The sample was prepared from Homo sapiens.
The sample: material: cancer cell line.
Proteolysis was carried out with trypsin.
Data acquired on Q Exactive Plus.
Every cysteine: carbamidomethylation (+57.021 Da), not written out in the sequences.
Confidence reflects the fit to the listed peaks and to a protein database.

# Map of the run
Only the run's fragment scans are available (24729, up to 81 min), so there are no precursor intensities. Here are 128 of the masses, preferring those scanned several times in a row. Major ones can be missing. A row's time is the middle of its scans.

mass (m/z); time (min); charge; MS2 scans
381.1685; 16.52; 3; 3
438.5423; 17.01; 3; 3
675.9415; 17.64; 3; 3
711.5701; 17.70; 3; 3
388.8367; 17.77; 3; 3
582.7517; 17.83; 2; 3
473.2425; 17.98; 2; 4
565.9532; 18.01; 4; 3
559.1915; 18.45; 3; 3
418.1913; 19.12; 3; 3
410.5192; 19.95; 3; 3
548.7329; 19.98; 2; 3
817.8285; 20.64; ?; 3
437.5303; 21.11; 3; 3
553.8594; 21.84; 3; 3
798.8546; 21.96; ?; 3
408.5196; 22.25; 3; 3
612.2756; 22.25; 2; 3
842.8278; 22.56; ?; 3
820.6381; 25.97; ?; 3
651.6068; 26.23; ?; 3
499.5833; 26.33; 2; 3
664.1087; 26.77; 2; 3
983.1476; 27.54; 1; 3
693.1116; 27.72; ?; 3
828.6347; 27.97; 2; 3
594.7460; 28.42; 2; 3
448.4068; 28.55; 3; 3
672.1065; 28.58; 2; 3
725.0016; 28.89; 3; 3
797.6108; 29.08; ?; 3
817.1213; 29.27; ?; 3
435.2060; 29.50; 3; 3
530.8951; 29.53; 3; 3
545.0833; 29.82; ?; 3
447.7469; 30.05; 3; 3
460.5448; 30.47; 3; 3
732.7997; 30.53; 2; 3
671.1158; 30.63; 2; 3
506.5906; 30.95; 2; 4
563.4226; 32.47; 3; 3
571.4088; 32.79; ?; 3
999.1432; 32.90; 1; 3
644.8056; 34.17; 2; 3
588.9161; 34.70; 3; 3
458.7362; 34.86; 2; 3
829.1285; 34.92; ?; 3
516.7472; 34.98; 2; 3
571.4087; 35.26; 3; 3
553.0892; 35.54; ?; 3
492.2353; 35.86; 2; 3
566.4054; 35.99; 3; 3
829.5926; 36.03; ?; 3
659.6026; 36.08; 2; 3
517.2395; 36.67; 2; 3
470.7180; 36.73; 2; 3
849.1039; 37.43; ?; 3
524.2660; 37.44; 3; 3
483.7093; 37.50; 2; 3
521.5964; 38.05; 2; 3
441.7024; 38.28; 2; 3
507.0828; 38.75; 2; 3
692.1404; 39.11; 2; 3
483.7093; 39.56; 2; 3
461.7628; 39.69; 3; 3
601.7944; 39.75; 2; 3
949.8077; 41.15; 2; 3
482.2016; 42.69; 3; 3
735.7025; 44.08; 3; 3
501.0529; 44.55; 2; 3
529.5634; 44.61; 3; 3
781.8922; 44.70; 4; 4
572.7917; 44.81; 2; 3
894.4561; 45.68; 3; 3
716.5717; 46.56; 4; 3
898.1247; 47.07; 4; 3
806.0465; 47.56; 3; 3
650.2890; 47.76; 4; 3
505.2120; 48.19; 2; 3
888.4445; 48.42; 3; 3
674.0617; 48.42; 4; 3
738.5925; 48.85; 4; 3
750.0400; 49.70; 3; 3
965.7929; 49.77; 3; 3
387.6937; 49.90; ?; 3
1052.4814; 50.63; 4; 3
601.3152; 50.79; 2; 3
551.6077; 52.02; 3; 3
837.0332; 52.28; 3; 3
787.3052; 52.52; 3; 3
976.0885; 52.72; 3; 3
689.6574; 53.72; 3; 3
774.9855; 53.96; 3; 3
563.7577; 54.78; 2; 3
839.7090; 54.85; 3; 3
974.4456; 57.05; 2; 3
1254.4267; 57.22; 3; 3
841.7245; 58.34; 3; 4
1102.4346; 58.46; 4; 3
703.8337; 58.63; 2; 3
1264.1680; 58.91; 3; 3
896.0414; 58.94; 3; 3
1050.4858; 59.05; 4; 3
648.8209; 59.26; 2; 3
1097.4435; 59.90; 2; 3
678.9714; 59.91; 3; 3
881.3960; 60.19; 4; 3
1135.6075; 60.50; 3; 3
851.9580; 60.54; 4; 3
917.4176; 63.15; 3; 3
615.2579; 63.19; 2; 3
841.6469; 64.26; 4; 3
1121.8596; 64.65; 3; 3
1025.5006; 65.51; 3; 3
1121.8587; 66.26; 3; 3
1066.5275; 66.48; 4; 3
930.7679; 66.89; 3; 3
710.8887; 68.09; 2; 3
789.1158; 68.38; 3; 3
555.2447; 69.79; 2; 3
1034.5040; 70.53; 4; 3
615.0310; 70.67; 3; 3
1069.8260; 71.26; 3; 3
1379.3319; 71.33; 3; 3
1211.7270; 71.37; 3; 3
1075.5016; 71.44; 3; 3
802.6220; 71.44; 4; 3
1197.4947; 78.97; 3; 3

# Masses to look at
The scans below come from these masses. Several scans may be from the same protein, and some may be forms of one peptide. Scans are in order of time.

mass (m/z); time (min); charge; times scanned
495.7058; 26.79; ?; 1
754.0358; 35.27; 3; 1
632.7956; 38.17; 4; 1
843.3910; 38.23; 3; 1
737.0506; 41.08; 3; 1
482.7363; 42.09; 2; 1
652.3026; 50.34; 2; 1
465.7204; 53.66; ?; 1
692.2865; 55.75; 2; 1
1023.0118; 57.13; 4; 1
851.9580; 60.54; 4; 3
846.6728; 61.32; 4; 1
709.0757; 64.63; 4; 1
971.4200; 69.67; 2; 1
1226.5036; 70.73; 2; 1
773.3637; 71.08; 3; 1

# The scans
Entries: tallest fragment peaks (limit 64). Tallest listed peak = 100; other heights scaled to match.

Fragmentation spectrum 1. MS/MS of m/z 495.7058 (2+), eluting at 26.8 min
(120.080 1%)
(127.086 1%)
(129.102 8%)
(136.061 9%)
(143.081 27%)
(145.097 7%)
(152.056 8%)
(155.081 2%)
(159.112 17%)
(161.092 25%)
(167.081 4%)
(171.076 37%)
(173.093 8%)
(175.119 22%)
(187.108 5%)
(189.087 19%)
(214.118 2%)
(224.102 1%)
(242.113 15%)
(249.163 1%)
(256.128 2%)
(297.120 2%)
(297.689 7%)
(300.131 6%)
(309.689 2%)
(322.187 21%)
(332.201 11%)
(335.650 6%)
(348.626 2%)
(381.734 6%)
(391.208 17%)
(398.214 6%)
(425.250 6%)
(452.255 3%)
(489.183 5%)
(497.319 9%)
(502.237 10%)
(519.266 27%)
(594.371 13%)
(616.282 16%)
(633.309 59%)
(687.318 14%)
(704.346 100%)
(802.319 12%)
Peptide candidates:
* STANQS(+79.97)FR | 99%
Fragment annotation:
(120.080 1%) "F immonium"
(127.086 1%) "?"
(129.102 8%) "?"
(136.061 9%) "?"
(143.081 27%) "?"
(145.097 7%) "int(TA-28)"
(152.056 8%) "?"
(155.081 2%) "int(TA-18)"
(159.112 17%) "?"
(161.092 25%) "a2"
(167.081 4%) "?"
(171.076 37%) "b2-18"
(173.093 8%) "int(TA)"
(175.119 22%) "y1"
(187.108 5%) "?"
(189.087 19%) "b2"
(214.118 2%) "?"
(224.102 1%) "?"
(242.113 15%) "b3-18"
(249.163 1%) "?"
(256.128 2%) "?"
(297.120 2%) "?"
(297.689 7%) "?"
(300.131 6%) "?"
(309.689 2%) "?"
(322.187 21%) "y2"
(332.201 11%) "?"
(335.650 6%) "?"
(348.626 2%) "?"
(381.734 6%) "?"
(391.208 17%) "y3-98"
(398.214 6%) "?"
(425.250 6%) "?"
(452.255 3%) "?"
(489.183 5%) "y3"
(497.319 9%) "?"
(502.237 10%) "?"
(519.266 27%) "y4-98"
(594.371 13%) "?"
(616.282 16%) "?"
(633.309 59%) "y5-98"
(687.318 14%) "?"
(704.346 100%) "y6-98"
(802.319 12%) "y6"

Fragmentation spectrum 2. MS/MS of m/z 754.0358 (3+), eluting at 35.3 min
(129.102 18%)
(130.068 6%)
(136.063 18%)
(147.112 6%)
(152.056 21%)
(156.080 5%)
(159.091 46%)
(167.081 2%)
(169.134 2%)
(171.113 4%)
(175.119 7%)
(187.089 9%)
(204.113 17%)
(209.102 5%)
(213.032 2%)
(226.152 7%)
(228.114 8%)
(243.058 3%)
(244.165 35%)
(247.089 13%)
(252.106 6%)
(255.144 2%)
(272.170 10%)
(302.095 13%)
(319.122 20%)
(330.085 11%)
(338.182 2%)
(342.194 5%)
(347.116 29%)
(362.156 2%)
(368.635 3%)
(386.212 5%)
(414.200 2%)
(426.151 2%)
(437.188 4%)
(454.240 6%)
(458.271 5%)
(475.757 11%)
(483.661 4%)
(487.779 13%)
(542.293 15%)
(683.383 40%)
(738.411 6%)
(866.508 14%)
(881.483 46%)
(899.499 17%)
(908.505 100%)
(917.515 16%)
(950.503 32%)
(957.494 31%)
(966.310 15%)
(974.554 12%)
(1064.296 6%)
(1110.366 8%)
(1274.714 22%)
Peptide candidates:
* WCPTTNKPVKS(+79.97)PTPTVNPR | 90%
Fragment annotation:
(129.102 18%) "?"
(130.068 6%) "?"
(136.063 18%) "?"
(147.112 6%) "?"
(152.056 21%) "?"
(156.080 5%) "?"
(159.091 46%) "W immonium"
(167.081 2%) "?"
(169.134 2%) "?"
(171.113 4%) "?"
(175.119 7%) "y1"
(187.089 9%) "?"
(204.113 17%) "?"
(209.102 5%) "?"
(213.032 2%) "?"
(226.152 7%) "?"
(228.114 8%) "?"
(243.058 3%) "?"
(244.165 35%) "?"
(247.089 13%) "?"
(252.106 6%) "?"
(255.144 2%) "y2-17"
(272.170 10%) "y2"
(302.095 13%) "?"
(319.122 20%) "a2"
(330.085 11%) "?"
(338.182 2%) "?"
(342.194 5%) "y6^2"
(347.116 29%) "b2"
(362.156 2%) "?"
(368.635 3%) "?"
(386.212 5%) "y3"
(414.200 2%) "int(PTTN)"
(426.151 2%) "?"
(437.188 4%) "?"
(454.240 6%) "?"
(458.271 5%) "?"
(475.757 11%) "y9-98^2"
(483.661 4%) "?"
(487.779 13%) "?"
(542.293 15%) "int(PTTNK)"
(683.383 40%) "y6"
(738.411 6%) "?"
(866.508 14%) "?"
(881.483 46%) "y8"
(899.499 17%) "?"
(908.505 100%) "y17-98^2"
(917.515 16%) "?"
(950.503 32%) "y9-98"
(957.494 31%) "y17^2"
(966.310 15%) "?"
(974.554 12%) "?"
(1064.296 6%) "?"
(1110.366 8%) "?"
(1274.714 22%) "y12-98"

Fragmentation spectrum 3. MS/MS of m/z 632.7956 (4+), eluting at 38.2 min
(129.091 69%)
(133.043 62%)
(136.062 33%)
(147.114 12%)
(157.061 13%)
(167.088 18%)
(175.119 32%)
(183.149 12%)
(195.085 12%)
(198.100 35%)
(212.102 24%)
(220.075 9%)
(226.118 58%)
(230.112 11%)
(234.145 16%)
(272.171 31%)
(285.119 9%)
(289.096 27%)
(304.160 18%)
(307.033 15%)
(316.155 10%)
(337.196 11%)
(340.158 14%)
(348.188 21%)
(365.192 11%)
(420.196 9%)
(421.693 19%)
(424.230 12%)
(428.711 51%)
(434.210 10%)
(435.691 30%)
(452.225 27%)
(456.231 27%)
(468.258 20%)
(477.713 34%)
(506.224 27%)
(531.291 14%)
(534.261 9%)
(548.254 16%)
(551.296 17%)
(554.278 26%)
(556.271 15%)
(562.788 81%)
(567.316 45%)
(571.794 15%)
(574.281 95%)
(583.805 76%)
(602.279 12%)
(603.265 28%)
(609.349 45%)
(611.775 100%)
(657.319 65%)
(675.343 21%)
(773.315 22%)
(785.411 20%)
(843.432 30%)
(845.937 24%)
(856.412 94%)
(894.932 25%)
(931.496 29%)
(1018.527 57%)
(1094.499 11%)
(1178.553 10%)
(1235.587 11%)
Peptide candidates:
* AGCSGLGHPIQLDPNQKT(+79.97)PENSK | 99%
Fragment annotation:
(129.091 69%) "?"
(133.043 62%) "C(cam) immonium"
(136.062 33%) "?"
(147.114 12%) "y1"
(157.061 13%) "?"
(167.088 18%) "?"
(175.119 32%) "?"
(183.149 12%) "?"
(195.085 12%) "?"
(198.100 35%) "?"
(212.102 24%) "?"
(220.075 9%) "?"
(226.118 58%) "?"
(230.112 11%) "y4-18^2"
(234.145 16%) "y2"
(272.171 31%) "?"
(285.119 9%) "?"
(289.096 27%) "b3"
(304.160 18%) "?"
(307.033 15%) "?"
(316.155 10%) "?"
(337.196 11%) "?"
(340.158 14%) "int(PNQ)"
(348.188 21%) "y3"
(365.192 11%) "int(GLGH)"
(420.196 9%) "?"
(421.693 19%) "?"
(424.230 12%) "?"
(428.711 51%) "?"
(434.210 10%) "?"
(435.691 30%) "?"
(452.225 27%) "?"
(456.231 27%) "?"
(468.258 20%) "int(PNQK)"
(477.713 34%) "?"
(506.224 27%) "y8^2"
(531.291 14%) "?"
(534.261 9%) "?"
(548.254 16%) "?"
(551.296 17%) "?"
(554.278 26%) "?"
(556.271 15%) "y5-18"
(562.788 81%) "y10-98^2"
(567.316 45%) "int(PIQLD)"
(571.794 15%) "?"
(574.281 95%) "y5"
(583.805 76%) "?"
(602.279 12%) "?"
(603.265 28%) "b7"
(609.349 45%) "?"
(611.775 100%) "y10^2"
(657.319 65%) "y6-98"
(675.343 21%) "?"
(773.315 22%) "?"
(785.411 20%) "y7-98"
(843.432 30%) "?"
(845.937 24%) "y15-98^2"
(856.412 94%) "?"
(894.932 25%) "y15^2"
(931.496 29%) "?"
(1018.527 57%) "?"
(1094.499 11%) "?"
(1178.553 10%) "?"
(1235.587 11%) "?"

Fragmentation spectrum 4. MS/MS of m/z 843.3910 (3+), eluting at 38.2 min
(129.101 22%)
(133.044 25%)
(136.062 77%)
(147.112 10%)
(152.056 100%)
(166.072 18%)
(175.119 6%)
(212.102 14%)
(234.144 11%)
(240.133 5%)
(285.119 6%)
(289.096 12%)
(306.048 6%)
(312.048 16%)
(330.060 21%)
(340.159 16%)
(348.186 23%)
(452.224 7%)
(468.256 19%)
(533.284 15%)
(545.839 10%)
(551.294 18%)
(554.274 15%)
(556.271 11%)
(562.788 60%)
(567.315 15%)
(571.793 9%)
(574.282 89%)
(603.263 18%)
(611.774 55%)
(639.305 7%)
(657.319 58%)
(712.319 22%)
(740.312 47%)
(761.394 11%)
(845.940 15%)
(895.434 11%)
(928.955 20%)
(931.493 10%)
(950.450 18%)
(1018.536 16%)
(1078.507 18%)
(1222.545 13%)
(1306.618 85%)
The same neutral mass as scan 3, at another charge and at about the same time. Recurring here: scan 3's b3, y1, y2, y3, y5 and y10^2.
Peptide candidates:
* AGCSGLGHPIQLDPNQKT(+79.97)PENSK | 99%
Fragment annotation:
(129.101 22%) "y1-18"
(133.044 25%) "C(cam) immonium"
(136.062 77%) "?"
(147.112 10%) "y1"
(152.056 100%) "?"
(166.072 18%) "?"
(175.119 6%) "?"
(212.102 14%) "int(PN)"
(234.144 11%) "y2"
(240.133 5%) "?"
(285.119 6%) "?"
(289.096 12%) "b3"
(306.048 6%) "?"
(312.048 16%) "?"
(330.060 21%) "?"
(340.159 16%) "int(PNQ)"
(348.186 23%) "y3"
(452.224 7%) "?"
(468.256 19%) "int(PNQK)"
(533.284 15%) "?"
(545.839 10%) "?"
(551.294 18%) "?"
(554.274 15%) "?"
(556.271 11%) "y5-18"
(562.788 60%) "y10-98^2"
(567.315 15%) "int(PIQLD)"
(571.793 9%) "?"
(574.282 89%) "y5"
(603.263 18%) "?"
(611.774 55%) "y10^2"
(639.305 7%) "?"
(657.319 58%) "y6-98"
(712.319 22%) "a8"
(740.312 47%) "b8"
(761.394 11%) "?"
(845.940 15%) "y15-98^2"
(895.434 11%) "?"
(928.955 20%) "b18-98^2"
(931.493 10%) "?"
(950.450 18%) "b10"
(1018.536 16%) "?"
(1078.507 18%) "b11"
(1222.545 13%) "y10"
(1306.618 85%) "b13"

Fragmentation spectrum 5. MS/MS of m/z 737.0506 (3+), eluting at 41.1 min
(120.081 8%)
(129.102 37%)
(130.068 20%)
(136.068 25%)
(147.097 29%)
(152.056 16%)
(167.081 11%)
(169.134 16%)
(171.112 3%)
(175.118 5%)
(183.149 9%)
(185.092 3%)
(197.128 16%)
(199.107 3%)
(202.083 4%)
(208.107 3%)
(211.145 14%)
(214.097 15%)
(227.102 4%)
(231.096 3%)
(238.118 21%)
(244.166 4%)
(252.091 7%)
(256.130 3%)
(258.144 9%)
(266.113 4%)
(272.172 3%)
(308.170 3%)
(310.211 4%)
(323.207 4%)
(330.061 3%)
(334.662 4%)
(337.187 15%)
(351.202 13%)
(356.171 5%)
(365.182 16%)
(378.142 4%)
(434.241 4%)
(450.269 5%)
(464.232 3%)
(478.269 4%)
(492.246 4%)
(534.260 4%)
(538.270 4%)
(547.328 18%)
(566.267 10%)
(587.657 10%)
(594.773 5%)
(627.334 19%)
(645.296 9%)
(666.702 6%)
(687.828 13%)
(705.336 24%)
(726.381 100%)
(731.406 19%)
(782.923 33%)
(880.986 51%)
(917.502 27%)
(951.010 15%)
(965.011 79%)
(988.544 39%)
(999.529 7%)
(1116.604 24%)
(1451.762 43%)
Peptide candidates:
* IPS(+79.97)APVIPTHQASVTTERPK | 99%
Fragment annotation:
(120.081 8%) "?"
(129.102 37%) "y1-18"
(130.068 20%) "?"
(136.068 25%) "?"
(147.097 29%) "?"
(152.056 16%) "?"
(167.081 11%) "?"
(169.134 16%) "int(PV-28)"
(171.112 3%) "int(PT-28)"
(175.118 5%) "?"
(183.149 9%) "a2"
(185.092 3%) "?"
(197.128 16%) "int(PV)"
(199.107 3%) "int(PT)"
(202.083 4%) "?"
(208.107 3%) "?"
(211.145 14%) "b2"
(214.097 15%) "?"
(227.102 4%) "?"
(231.096 3%) "int(TE)"
(238.118 21%) "?"
(244.166 4%) "y2"
(252.091 7%) "?"
(256.130 3%) "?"
(258.144 9%) "int(ASV)"
(266.113 4%) "?"
(272.172 3%) "?"
(308.170 3%) "?"
(310.211 4%) "int(PVI)"
(323.207 4%) "?"
(330.061 3%) "?"
(334.662 4%) "?"
(337.187 15%) "?"
(351.202 13%) "b4-98"
(356.171 5%) "?"
(365.182 16%) "?"
(378.142 4%) "b3"
(434.241 4%) "?"
(450.269 5%) "?"
(464.232 3%) "?"
(478.269 4%) "?"
(492.246 4%) "?"
(534.260 4%) "?"
(538.270 4%) "b10-18^2"
(547.328 18%) "b6-98"
(566.267 10%) "?"
(587.657 10%) "?"
(594.773 5%) "?"
(627.334 19%) "y11^2"
(645.296 9%) "b6"
(666.702 6%) "?"
(687.828 13%) "?"
(705.336 24%) "?"
(726.381 100%) "y13^2"
(731.406 19%) "y6"
(782.923 33%) "y14^2"
(880.986 51%) "y16^2"
(917.502 27%) "y8"
(951.010 15%) "y18-98^2"
(965.011 79%) "?"
(988.544 39%) "y9"
(999.529 7%) "y19-98^2"
(1116.604 24%) "y10"
(1451.762 43%) "y13"

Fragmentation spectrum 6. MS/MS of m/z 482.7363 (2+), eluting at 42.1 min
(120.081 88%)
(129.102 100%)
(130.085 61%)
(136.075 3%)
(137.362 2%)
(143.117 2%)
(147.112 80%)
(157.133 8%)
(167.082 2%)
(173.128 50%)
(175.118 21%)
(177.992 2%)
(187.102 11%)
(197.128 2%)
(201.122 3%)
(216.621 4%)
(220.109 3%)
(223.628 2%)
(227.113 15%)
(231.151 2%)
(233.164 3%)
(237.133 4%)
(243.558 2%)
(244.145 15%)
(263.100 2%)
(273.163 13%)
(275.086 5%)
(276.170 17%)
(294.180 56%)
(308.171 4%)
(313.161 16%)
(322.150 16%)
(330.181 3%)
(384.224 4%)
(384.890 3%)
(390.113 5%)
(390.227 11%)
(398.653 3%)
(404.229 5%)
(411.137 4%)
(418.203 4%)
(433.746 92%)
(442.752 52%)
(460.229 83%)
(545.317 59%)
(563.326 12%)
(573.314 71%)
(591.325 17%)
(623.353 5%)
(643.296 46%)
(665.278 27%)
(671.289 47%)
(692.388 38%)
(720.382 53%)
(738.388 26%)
Peptide candidates:
* SRS(+79.97)FIFK | 98%
Fragment annotation:
(120.081 88%) "F immonium"
(129.102 100%) "y1-18"
(130.085 61%) "y1-17"
(136.075 3%) "?"
(137.362 2%) "?"
(143.117 2%) "?"
(147.112 80%) "y1"
(157.133 8%) "?"
(167.082 2%) "?"
(173.128 50%) "?"
(175.118 21%) "?"
(177.992 2%) "?"
(187.102 11%) "?"
(197.128 2%) "?"
(201.122 3%) "?"
(216.621 4%) "?"
(220.109 3%) "?"
(223.628 2%) "?"
(227.113 15%) "b2-17"
(231.151 2%) "?"
(233.164 3%) "?"
(237.133 4%) "?"
(243.558 2%) "?"
(244.145 15%) "?"
(263.100 2%) "?"
(273.163 13%) "?"
(275.086 5%) "?"
(276.170 17%) "y2-18"
(294.180 56%) "y2"
(308.171 4%) "?"
(313.161 16%) "b3-98"
(322.150 16%) "?"
(330.181 3%) "?"
(384.224 4%) "?"
(384.890 3%) "?"
(390.113 5%) "?"
(390.227 11%) "y6-98^2"
(398.653 3%) "?"
(404.229 5%) "?"
(411.137 4%) "b3"
(418.203 4%) "?"
(433.746 92%) "parent-98^2"
(442.752 52%) "?"
(460.229 83%) "b4-98"
(545.317 59%) "?"
(563.326 12%) "?"
(573.314 71%) "b5-98"
(591.325 17%) "?"
(623.353 5%) "y5-98"
(643.296 46%) "a5"
(665.278 27%) "?"
(671.289 47%) "b5"
(692.388 38%) "?"
(720.382 53%) "b6-98"
(738.388 26%) "?"

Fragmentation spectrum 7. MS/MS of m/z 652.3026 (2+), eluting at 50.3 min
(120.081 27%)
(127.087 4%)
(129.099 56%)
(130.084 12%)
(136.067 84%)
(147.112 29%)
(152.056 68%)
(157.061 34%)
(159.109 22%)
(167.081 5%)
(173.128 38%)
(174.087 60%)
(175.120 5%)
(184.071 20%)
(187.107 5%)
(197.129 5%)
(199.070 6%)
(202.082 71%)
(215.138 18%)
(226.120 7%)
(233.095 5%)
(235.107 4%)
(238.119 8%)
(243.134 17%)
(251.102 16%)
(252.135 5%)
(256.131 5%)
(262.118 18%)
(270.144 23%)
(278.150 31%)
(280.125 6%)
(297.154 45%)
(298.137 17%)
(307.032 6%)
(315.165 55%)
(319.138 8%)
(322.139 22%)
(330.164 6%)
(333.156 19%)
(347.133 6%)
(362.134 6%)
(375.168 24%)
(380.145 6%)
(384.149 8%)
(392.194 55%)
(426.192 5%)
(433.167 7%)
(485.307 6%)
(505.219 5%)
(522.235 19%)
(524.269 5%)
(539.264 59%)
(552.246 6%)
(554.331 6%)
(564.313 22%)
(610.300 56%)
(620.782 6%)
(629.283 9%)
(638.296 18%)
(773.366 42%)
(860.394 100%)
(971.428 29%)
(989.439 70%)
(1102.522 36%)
Peptide candidates:
* NSLESYAFNMK | 99%
Fragment annotation:
(120.081 27%) "F immonium"
(127.087 4%) "?"
(129.099 56%) "?"
(130.084 12%) "y1-17"
(136.067 84%) "?"
(147.112 29%) "y1"
(152.056 68%) "?"
(157.061 34%) "?"
(159.109 22%) "?"
(167.081 5%) "?"
(173.128 38%) "?"
(174.087 60%) "a2"
(175.120 5%) "?"
(184.071 20%) "b2-18"
(187.107 5%) "?"
(197.129 5%) "?"
(199.070 6%) "?"
(202.082 71%) "b2"
(215.138 18%) "int(LE-28)"
(226.120 7%) "?"
(233.095 5%) "?"
(235.107 4%) "int(YA)"
(238.119 8%) "?"
(243.134 17%) "int(LE)"
(251.102 16%) "int(SY)"
(252.135 5%) "?"
(256.131 5%) "?"
(262.118 18%) "int(FN)"
(270.144 23%) "?"
(278.150 31%) "y2"
(280.125 6%) "?"
(297.154 45%) "b3-18"
(298.137 17%) "b3-17"
(307.032 6%) "?"
(315.165 55%) "b3"
(319.138 8%) "?"
(322.139 22%) "int(SYA)"
(330.164 6%) "int(SLE)"
(333.156 19%) "int(AFN)"
(347.133 6%) "?"
(362.134 6%) "int(ESY-18)"
(375.168 24%) "y3-17"
(380.145 6%) "int(ESY)"
(384.149 8%) "?"
(392.194 55%) "y3"
(426.192 5%) "b4-18"
(433.167 7%) "?"
(485.307 6%) "?"
(505.219 5%) "?"
(522.235 19%) "y4-17"
(524.269 5%) "?"
(539.264 59%) "y4"
(552.246 6%) "?"
(554.331 6%) "?"
(564.313 22%) "?"
(610.300 56%) "y5"
(620.782 6%) "?"
(629.283 9%) "?"
(638.296 18%) "?"
(773.366 42%) "y6"
(860.394 100%) "y7"
(971.428 29%) "y8-18"
(989.439 70%) "y8"
(1102.522 36%) "y9"

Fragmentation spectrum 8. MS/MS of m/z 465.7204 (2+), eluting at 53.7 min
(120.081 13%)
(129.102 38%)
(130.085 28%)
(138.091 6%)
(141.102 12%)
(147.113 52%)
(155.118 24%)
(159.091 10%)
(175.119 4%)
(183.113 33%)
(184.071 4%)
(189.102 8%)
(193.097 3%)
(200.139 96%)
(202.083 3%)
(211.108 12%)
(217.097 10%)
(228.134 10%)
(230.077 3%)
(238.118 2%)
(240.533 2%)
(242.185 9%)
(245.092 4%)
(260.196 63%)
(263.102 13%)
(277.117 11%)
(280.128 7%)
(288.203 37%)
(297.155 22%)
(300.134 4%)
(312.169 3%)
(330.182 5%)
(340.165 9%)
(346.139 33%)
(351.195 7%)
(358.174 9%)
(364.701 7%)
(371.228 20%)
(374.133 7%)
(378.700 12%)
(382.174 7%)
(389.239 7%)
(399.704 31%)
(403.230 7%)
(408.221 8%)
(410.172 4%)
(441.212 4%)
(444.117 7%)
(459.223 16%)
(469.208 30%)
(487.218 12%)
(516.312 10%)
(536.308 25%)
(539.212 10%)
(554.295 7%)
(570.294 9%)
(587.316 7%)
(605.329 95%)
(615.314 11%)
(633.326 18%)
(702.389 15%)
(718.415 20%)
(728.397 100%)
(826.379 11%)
Peptide candidates:
* NLS(+79.97)FEIK | 98%
Fragment annotation:
(120.081 13%) "F immonium"
(129.102 38%) "y1-18"
(130.085 28%) "y1-17"
(138.091 6%) "?"
(141.102 12%) "?"
(147.113 52%) "y1"
(155.118 24%) "?"
(159.091 10%) "?"
(175.119 4%) "?"
(183.113 33%) "?"
(184.071 4%) "?"
(189.102 8%) "?"
(193.097 3%) "?"
(200.139 96%) "a2"
(202.083 3%) "?"
(211.108 12%) "b2-17"
(217.097 10%) "?"
(228.134 10%) "b2"
(230.077 3%) "?"
(238.118 2%) "?"
(240.533 2%) "?"
(242.185 9%) "y2-18"
(245.092 4%) "?"
(260.196 63%) "y2"
(263.102 13%) "?"
(277.117 11%) "int(FE)"
(280.128 7%) "?"
(288.203 37%) "?"
(297.155 22%) "b3-98"
(300.134 4%) "?"
(312.169 3%) "?"
(330.182 5%) "?"
(340.165 9%) "?"
(346.139 33%) "?"
(351.195 7%) "?"
(358.174 9%) "?"
(364.701 7%) "?"
(371.228 20%) "y3-18"
(374.133 7%) "?"
(378.700 12%) "?"
(382.174 7%) "?"
(389.239 7%) "y3"
(399.704 31%) "?"
(403.230 7%) "?"
(408.221 8%) "?"
(410.172 4%) "?"
(441.212 4%) "?"
(444.117 7%) "int(S(+79.97)FE)"
(459.223 16%) "?"
(469.208 30%) "?"
(487.218 12%) "?"
(516.312 10%) "?"
(536.308 25%) "y4"
(539.212 10%) "?"
(554.295 7%) "?"
(570.294 9%) "?"
(587.316 7%) "?"
(605.329 95%) "y5-98"
(615.314 11%) "?"
(633.326 18%) "?"
(702.389 15%) "?"
(718.415 20%) "y6-98"
(728.397 100%) "?"
(826.379 11%) "?"

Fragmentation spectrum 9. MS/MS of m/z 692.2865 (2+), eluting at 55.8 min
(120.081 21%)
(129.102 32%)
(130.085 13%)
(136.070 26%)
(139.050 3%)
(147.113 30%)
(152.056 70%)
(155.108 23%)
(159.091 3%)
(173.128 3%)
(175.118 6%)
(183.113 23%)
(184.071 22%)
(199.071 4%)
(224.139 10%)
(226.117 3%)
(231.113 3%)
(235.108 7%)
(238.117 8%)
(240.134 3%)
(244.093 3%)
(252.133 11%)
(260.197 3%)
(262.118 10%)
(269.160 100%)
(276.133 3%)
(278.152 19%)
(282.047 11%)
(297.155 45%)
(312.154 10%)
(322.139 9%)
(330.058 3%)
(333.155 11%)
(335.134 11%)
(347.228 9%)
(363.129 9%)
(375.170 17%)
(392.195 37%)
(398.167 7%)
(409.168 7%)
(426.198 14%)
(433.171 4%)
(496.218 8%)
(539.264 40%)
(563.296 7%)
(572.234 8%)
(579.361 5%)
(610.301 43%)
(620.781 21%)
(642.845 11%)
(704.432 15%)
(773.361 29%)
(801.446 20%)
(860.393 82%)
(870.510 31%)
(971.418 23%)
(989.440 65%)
Compared with scan 7, the neutral mass is about 79.97 Da heavier. Recurring here: that scan's y1, y2, y3, y4, y5, y6, y7 and y8. Shifted by that mass: scan 7's b2 to 282.047.
Peptide candidates:
* NS(+79.97)LESYAFNMK | 99%
Fragment annotation:
(120.081 21%) "F immonium"
(129.102 32%) "y1-18"
(130.085 13%) "y1-17"
(136.070 26%) "?"
(139.050 3%) "?"
(147.113 30%) "y1"
(152.056 70%) "?"
(155.108 23%) "?"
(159.091 3%) "?"
(173.128 3%) "?"
(175.118 6%) "?"
(183.113 23%) "?"
(184.071 22%) "b2-98"
(199.071 4%) "?"
(224.139 10%) "?"
(226.117 3%) "?"
(231.113 3%) "?"
(235.108 7%) "int(YA)"
(238.117 8%) "?"
(240.134 3%) "?"
(244.093 3%) "?"
(252.133 11%) "?"
(260.197 3%) "?"
(262.118 10%) "int(FN)"
(269.160 100%) "?"
(276.133 3%) "?"
(278.152 19%) "y2"
(282.047 11%) "b2"
(297.155 45%) "b3-98"
(312.154 10%) "?"
(322.139 9%) "int(SYA)"
(330.058 3%) "?"
(333.155 11%) "int(AFN)"
(335.134 11%) "?"
(347.228 9%) "?"
(363.129 9%) "?"
(375.170 17%) "y3-17"
(392.195 37%) "y3"
(398.167 7%) "?"
(409.168 7%) "?"
(426.198 14%) "b4-98"
(433.171 4%) "?"
(496.218 8%) "int(YAFN)"
(539.264 40%) "y4"
(563.296 7%) "?"
(572.234 8%) "?"
(579.361 5%) "?"
(610.301 43%) "y5"
(620.781 21%) "?"
(642.845 11%) "?"
(704.432 15%) "?"
(773.361 29%) "y6"
(801.446 20%) "?"
(860.393 82%) "y7"
(870.510 31%) "?"
(971.418 23%) "y8-18"
(989.440 65%) "y8"

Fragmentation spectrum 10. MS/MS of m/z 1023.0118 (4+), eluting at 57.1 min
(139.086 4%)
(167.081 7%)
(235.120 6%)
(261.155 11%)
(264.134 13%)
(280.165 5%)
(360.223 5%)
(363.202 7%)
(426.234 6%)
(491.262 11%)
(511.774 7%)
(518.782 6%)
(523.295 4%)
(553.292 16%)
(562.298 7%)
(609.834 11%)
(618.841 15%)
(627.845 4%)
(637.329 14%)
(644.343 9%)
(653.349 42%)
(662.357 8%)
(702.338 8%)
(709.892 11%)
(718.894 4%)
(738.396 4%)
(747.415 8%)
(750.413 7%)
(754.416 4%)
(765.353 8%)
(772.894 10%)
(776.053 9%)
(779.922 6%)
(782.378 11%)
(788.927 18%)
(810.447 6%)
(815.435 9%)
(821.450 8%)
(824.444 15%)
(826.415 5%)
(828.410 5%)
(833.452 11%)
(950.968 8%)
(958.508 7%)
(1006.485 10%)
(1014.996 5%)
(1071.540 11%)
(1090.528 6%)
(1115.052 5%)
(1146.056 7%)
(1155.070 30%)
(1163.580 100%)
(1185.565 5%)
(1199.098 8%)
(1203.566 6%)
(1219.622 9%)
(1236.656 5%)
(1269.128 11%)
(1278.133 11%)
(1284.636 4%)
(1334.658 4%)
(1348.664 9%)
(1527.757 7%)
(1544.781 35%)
Peptide candidates:
* S(+79.97)PPVQPHTPVTISLGTAPSLQNNQPVEFNHAINYVNK | 95%
Fragment annotation:
(139.086 4%) "?"
(167.081 7%) "b2-98"
(235.120 6%) "int(PH)"
(261.155 11%) "y2"
(264.134 13%) "b3-98"
(280.165 5%) "?"
(360.223 5%) "y3"
(363.202 7%) "b4-98"
(426.234 6%) "int(PSLQ)"
(491.262 11%) "b5-98"
(511.774 7%) "b10-98^2"
(518.782 6%) "?"
(523.295 4%) "?"
(553.292 16%) "?"
(562.298 7%) "b11-98^2"
(609.834 11%) "?"
(618.841 15%) "b12-98^2"
(627.845 4%) "?"
(637.329 14%) "y5"
(644.343 9%) "?"
(653.349 42%) "?"
(662.357 8%) "b13-98^2"
(702.338 8%) "b13-18^2"
(709.892 11%) "?"
(718.894 4%) "b14-98^2"
(738.396 4%) "?"
(747.415 8%) "?"
(750.413 7%) "y6"
(754.416 4%) "?"
(765.353 8%) "?"
(772.894 10%) "y13^2"
(776.053 9%) "y20^3"
(779.922 6%) "?"
(782.378 11%) "?"
(788.927 18%) "?"
(810.447 6%) "?"
(815.435 9%) "?"
(821.450 8%) "y7"
(824.444 15%) "?"
(826.415 5%) "b8-98"
(828.410 5%) "y14-17^2"
(833.452 11%) "b17-98^2"
(950.968 8%) "y16^2"
(958.508 7%) "y8"
(1006.485 10%) "y17-17^2"
(1014.996 5%) "y17^2"
(1071.540 11%) "y18^2"
(1090.528 6%) "?"
(1115.052 5%) "y19^2"
(1146.056 7%) "?"
(1155.070 30%) "y20-17^2"
(1163.580 100%) "y20^2"
(1185.565 5%) "?"
(1199.098 8%) "y21^2"
(1203.566 6%) "?"
(1219.622 9%) "y10"
(1236.656 5%) "?"
(1269.128 11%) "y23-18^2"
(1278.133 11%) "y23^2"
(1284.636 4%) "?"
(1334.658 4%) "b12"
(1348.664 9%) "y11"
(1527.757 7%) "y13-17"
(1544.781 35%) "y13"

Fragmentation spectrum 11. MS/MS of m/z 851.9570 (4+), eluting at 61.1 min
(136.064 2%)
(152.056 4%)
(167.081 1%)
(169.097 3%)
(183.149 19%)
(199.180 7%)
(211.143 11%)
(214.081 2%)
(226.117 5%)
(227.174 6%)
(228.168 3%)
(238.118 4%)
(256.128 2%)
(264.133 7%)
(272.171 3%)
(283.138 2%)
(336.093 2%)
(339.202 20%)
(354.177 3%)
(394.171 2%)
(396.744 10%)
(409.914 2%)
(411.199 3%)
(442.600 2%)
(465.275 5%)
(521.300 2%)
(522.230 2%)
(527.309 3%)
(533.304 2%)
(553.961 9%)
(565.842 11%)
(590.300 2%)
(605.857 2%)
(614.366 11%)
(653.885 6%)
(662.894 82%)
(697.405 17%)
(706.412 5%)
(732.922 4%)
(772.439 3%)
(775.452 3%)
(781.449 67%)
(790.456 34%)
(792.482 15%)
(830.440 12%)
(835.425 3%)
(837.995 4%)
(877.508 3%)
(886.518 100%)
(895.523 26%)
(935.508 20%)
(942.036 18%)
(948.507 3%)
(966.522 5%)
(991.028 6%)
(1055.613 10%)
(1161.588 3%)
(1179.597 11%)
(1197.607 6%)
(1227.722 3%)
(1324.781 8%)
Peptide candidates:
* ILEGPQQSLSGSPLQPIPAS(+79.97)PPPQIPPGLRPR | 90%
Fragment annotation:
(136.064 2%) "?"
(152.056 4%) "?"
(167.081 1%) "?"
(169.097 3%) "int(PA)"
(183.149 19%) "int(PL-28)"
(199.180 7%) "a2"
(211.143 11%) "int(PL)"
(214.081 2%) "?"
(226.117 5%) "int(PQ)"
(227.174 6%) "b2"
(228.168 3%) "?"
(238.118 4%) "?"
(256.128 2%) "?"
(264.133 7%) "?"
(272.171 3%) "y2"
(283.138 2%) "int(GPQ)"
(336.093 2%) "int(PAS(+79.97))"
(339.202 20%) "int(PLQ)"
(354.177 3%) "int(PQQ)"
(394.171 2%) "?"
(396.744 10%) "y7^2"
(409.914 2%) "y11^3"
(411.199 3%) "int(GPQQ)"
(442.600 2%) "?"
(465.275 5%) "?"
(521.300 2%) "?"
(522.230 2%) "?"
(527.309 3%) "?"
(533.304 2%) "int(PPPQI)"
(553.961 9%) "y15^3"
(565.842 11%) "y10^2"
(590.300 2%) "?"
(605.857 2%) "y11-17^2"
(614.366 11%) "y11^2"
(653.885 6%) "?"
(662.894 82%) "y12^2"
(697.405 17%) "y13-98^2"
(706.412 5%) "?"
(732.922 4%) "y14-98^2"
(772.439 3%) "?"
(775.452 3%) "y7-17"
(781.449 67%) "y15-98^2"
(790.456 34%) "?"
(792.482 15%) "y7"
(830.440 12%) "y15^2"
(835.425 3%) "b8-18"
(837.995 4%) "y16-98^2"
(877.508 3%) "?"
(886.518 100%) "y17-98^2"
(895.523 26%) "?"
(935.508 20%) "y17^2"
(942.036 18%) "?"
(948.507 3%) "b9-18"
(966.522 5%) "b9"
(991.028 6%) "y18-17^2"
(1055.613 10%) "y20-98^2"
(1161.588 3%) "?"
(1179.597 11%) "b12-18"
(1197.607 6%) "b12"
(1227.722 3%) "y11"
(1324.781 8%) "y12"

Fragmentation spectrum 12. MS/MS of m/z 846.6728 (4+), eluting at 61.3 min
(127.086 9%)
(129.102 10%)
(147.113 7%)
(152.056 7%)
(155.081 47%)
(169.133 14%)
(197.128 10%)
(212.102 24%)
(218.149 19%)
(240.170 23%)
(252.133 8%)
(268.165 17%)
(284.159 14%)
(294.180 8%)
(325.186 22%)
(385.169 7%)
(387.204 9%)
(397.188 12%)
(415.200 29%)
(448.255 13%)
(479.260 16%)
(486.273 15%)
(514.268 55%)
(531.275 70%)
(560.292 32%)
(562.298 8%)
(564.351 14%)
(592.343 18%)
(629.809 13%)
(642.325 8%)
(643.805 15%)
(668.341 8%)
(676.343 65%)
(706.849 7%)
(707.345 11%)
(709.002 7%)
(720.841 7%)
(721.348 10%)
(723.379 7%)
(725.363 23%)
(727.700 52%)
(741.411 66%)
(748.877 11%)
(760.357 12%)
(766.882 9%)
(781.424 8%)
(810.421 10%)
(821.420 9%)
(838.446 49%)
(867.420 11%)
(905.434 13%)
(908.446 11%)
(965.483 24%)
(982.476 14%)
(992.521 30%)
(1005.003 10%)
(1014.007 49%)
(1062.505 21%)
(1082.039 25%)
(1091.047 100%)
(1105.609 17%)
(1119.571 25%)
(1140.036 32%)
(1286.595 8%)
Peptide candidates: none found

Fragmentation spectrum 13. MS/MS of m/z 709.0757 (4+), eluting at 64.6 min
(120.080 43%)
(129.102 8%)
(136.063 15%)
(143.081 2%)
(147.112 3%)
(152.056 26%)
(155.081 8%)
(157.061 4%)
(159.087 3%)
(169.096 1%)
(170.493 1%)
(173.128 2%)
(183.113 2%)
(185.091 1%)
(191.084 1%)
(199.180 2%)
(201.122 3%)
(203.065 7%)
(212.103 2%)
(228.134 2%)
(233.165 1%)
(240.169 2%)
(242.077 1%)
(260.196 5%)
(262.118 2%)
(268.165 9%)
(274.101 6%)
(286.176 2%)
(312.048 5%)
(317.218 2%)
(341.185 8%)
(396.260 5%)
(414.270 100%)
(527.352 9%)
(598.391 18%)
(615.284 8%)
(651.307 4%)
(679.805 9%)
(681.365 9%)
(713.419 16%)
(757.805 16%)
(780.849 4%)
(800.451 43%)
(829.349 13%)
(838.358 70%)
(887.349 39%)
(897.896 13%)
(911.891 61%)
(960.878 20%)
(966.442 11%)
Peptide candidates:
* GSDPSTHQRPPS(+79.97)EMADFLSDAIPGLK | 60%
* GSDPS(+79.97)THQRPPSEMADFLSDAIPGLK | 15%
* GS(+79.97)DPSTHQRPPSEMADFLSDAIPGLK | 15%
* GSDPST(+79.97)HQRPPSEMADFLSDAIPGLK | 5%
Fragment annotation for the first candidate:
(120.080 43%) "F immonium"
(129.102 8%) "y1-18"
(136.063 15%) "?"
(143.081 2%) "?"
(147.112 3%) "y1"
(152.056 26%) "?"
(155.081 8%) "int(PG)"
(157.061 4%) "?"
(159.087 3%) "?"
(169.096 1%) "?"
(170.493 1%) "?"
(173.128 2%) "int(LS-28)"
(183.113 2%) "int(LS-18)"
(185.091 1%) "int(PS)"
(191.084 1%) "?"
(199.180 2%) "?"
(201.122 3%) "int(LS)"
(203.065 7%) "int(SD)"
(212.103 2%) "?"
(228.134 2%) "?"
(233.165 1%) "?"
(240.169 2%) "?"
(242.077 1%) "b3-18"
(260.196 5%) "y2"
(262.118 2%) "?"
(268.165 9%) "int(IPG)"
(274.101 6%) "int(SDA)"
(286.176 2%) "?"
(312.048 5%) "?"
(317.218 2%) "y3"
(341.185 8%) "?"
(396.260 5%) "y4-18"
(414.270 100%) "y4"
(527.352 9%) "y5"
(598.391 18%) "y6"
(615.284 8%) "b12-98^2"
(651.307 4%) "?"
(679.805 9%) "b13-98^2"
(681.365 9%) "?"
(713.419 16%) "y7"
(757.805 16%) "?"
(780.849 4%) "b15-98^2"
(800.451 43%) "y8"
(829.349 13%) "?"
(838.358 70%) "b16-98^2"
(887.349 39%) "b16^2"
(897.896 13%) "?"
(911.891 61%) "b17-98^2"
(960.878 20%) "b17^2"
(966.442 11%) "b9"

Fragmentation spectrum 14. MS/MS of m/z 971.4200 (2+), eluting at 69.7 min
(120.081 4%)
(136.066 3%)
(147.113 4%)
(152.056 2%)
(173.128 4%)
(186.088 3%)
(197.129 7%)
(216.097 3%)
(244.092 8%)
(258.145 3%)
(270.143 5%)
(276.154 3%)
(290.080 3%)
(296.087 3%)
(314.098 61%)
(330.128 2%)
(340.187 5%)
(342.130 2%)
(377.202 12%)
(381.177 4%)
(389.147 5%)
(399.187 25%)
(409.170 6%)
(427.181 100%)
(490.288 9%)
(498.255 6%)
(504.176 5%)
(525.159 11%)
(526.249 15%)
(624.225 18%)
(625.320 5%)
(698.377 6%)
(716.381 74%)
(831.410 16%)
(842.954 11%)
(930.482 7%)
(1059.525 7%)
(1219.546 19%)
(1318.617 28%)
Peptide candidates:
* (+42.01)-SDS(+79.97)LVVCEVDPELTEK | 80%
* (+42.01)-S(+79.97)DSLVVCEVDPELTEK | 15%
Fragment annotation for the first candidate:
(120.081 4%) "?"
(136.066 3%) "?"
(147.113 4%) "y1"
(152.056 2%) "?"
(173.128 4%) "?"
(186.088 3%) "?"
(197.129 7%) "?"
(216.097 3%) "?"
(244.092 8%) "?"
(258.145 3%) "y2-18"
(270.143 5%) "?"
(276.154 3%) "y2"
(290.080 3%) "int(CE)"
(296.087 3%) "?"
(314.098 61%) "b3-98"
(330.128 2%) "?"
(340.187 5%) "int(PEL)"
(342.130 2%) "int(DPE)"
(377.202 12%) "y3"
(381.177 4%) "?"
(389.147 5%) "int(VCE)"
(399.187 25%) "?"
(409.170 6%) "?"
(427.181 100%) "b4-98"
(490.288 9%) "y4"
(498.255 6%) "?"
(504.176 5%) "int(CEVD)"
(525.159 11%) "b4"
(526.249 15%) "b5-98"
(624.225 18%) "b5"
(625.320 5%) "b6-98"
(698.377 6%) "y6-18"
(716.381 74%) "y6"
(831.410 16%) "y7"
(842.954 11%) "?"
(930.482 7%) "y8"
(1059.525 7%) "y9"
(1219.546 19%) "y10"
(1318.617 28%) "y11"

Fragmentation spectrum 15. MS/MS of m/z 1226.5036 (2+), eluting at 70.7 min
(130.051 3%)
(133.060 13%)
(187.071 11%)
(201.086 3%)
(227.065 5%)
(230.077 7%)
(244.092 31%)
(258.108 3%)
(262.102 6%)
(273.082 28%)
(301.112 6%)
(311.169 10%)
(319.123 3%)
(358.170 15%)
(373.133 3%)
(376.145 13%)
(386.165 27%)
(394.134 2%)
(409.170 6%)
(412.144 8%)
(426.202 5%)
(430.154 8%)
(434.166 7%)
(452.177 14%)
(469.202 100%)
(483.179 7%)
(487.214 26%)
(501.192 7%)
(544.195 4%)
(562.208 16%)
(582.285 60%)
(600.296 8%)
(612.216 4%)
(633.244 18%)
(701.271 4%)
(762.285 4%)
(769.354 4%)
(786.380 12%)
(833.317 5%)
Peptide candidates: not identified

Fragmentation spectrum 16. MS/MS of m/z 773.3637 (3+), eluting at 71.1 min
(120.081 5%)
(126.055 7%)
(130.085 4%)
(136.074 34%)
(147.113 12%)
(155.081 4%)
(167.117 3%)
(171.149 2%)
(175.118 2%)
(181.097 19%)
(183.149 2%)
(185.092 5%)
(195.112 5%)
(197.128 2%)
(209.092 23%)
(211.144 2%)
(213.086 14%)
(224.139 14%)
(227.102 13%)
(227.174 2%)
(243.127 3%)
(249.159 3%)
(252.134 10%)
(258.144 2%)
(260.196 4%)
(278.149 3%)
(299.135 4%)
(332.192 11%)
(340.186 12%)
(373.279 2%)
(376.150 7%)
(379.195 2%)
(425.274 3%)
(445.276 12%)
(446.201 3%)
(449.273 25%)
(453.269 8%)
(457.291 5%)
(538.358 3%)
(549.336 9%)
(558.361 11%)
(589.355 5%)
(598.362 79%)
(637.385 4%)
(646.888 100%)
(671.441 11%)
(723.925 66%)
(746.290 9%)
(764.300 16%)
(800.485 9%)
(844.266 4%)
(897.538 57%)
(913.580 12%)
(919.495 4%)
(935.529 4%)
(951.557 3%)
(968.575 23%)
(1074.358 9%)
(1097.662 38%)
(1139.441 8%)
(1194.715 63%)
Peptide candidates:
* T(+79.97)NTFCGTPDYIAPEILLGQK | 50%
* TNTFCGT(+79.97)PDYIAPEILLGQK | 35%
* TNT(+79.97)FCGTPDYIAPEILLGQK | 10%
Fragment annotation for the first candidate:
(120.081 5%) "F immonium"
(126.055 7%) "?"
(130.085 4%) "y1-17"
(136.074 34%) "Y immonium"
(147.113 12%) "y1"
(155.081 4%) "?"
(167.117 3%) "?"
(171.149 2%) "?"
(175.118 2%) "?"
(181.097 19%) "?"
(183.149 2%) "?"
(185.092 5%) "?"
(195.112 5%) "?"
(197.128 2%) "?"
(209.092 23%) "?"
(211.144 2%) "?"
(213.086 14%) "?"
(224.139 14%) "?"
(227.102 13%) "?"
(227.174 2%) "?"
(243.127 3%) "?"
(249.159 3%) "?"
(252.134 10%) "?"
(258.144 2%) "y2-17"
(260.196 4%) "?"
(278.149 3%) "?"
(299.135 4%) "b3-98"
(332.192 11%) "y3"
(340.186 12%) "int(PEI)"
(373.279 2%) "?"
(376.150 7%) "int(PDY)"
(379.195 2%) "?"
(425.274 3%) "?"
(445.276 12%) "y4"
(446.201 3%) "b4-98"
(449.273 25%) "y8^2"
(453.269 8%) "int(PEIL)"
(457.291 5%) "?"
(538.358 3%) "?"
(549.336 9%) "?"
(558.361 11%) "y5"
(589.355 5%) "?"
(598.362 79%) "?"
(637.385 4%) "?"
(646.888 100%) "?"
(671.441 11%) "y6"
(723.925 66%) "?"
(746.290 9%) "?"
(764.300 16%) "b7-98"
(800.485 9%) "y7"
(844.266 4%) "b7-18"
(897.538 57%) "y8"
(913.580 12%) "?"
(919.495 4%) "?"
(935.529 4%) "?"
(951.557 3%) "y9-17"
(968.575 23%) "y9"
(1074.358 9%) "b9"
(1097.662 38%) "?"
(1139.441 8%) "b10-98"
(1194.715 63%) "?"

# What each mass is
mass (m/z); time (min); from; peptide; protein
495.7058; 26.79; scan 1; STANQS(+79.97)FR; ROCK1
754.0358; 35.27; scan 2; WCPTTNKPVKS(+79.97)PTPTVNPR; BBX
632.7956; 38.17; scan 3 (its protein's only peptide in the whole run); AGCSGLGHPIQLDPNQKT(+79.97)PENSK; OAS3 (rests on one peptide)
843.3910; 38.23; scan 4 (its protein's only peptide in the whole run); AGCSGLGHPIQLDPNQKT(+79.97)PENSK; OAS3 (rests on one peptide)
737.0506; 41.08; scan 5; IPS(+79.97)APVIPTHQASVTTERPK; OSBPL7
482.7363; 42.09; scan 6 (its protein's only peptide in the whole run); SRS(+79.97)FIFK; DAPP1 (rests on one peptide)
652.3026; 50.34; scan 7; NSLESYAFNMK; HSPA8
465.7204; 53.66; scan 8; NLS(+79.97)FEIK; PTPN12
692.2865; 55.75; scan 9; NS(+79.97)LESYAFNMK; HSPA8
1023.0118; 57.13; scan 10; S(+79.97)PPVQPHTPVTISLGTAPSLQNNQPVEFNHAINYVNK; SIN3A
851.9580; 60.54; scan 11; ILEGPQQSLSGSPLQPIPAS(+79.97)PPPQIPPGLRPR; POLR1G
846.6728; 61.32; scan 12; not assigned; -
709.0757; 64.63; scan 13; GSDPSTHQRPPS(+79.97)EMADFLSDAIPGLK (site uncertain); TBC1D15
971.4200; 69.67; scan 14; (+42.01)-SDS(+79.97)LVVCEVDPELTEK (site uncertain); GMFG
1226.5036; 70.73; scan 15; not assigned; -
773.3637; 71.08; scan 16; T(+79.97)NTFCGTPDYIAPEILLGQK (site uncertain); PRKCQ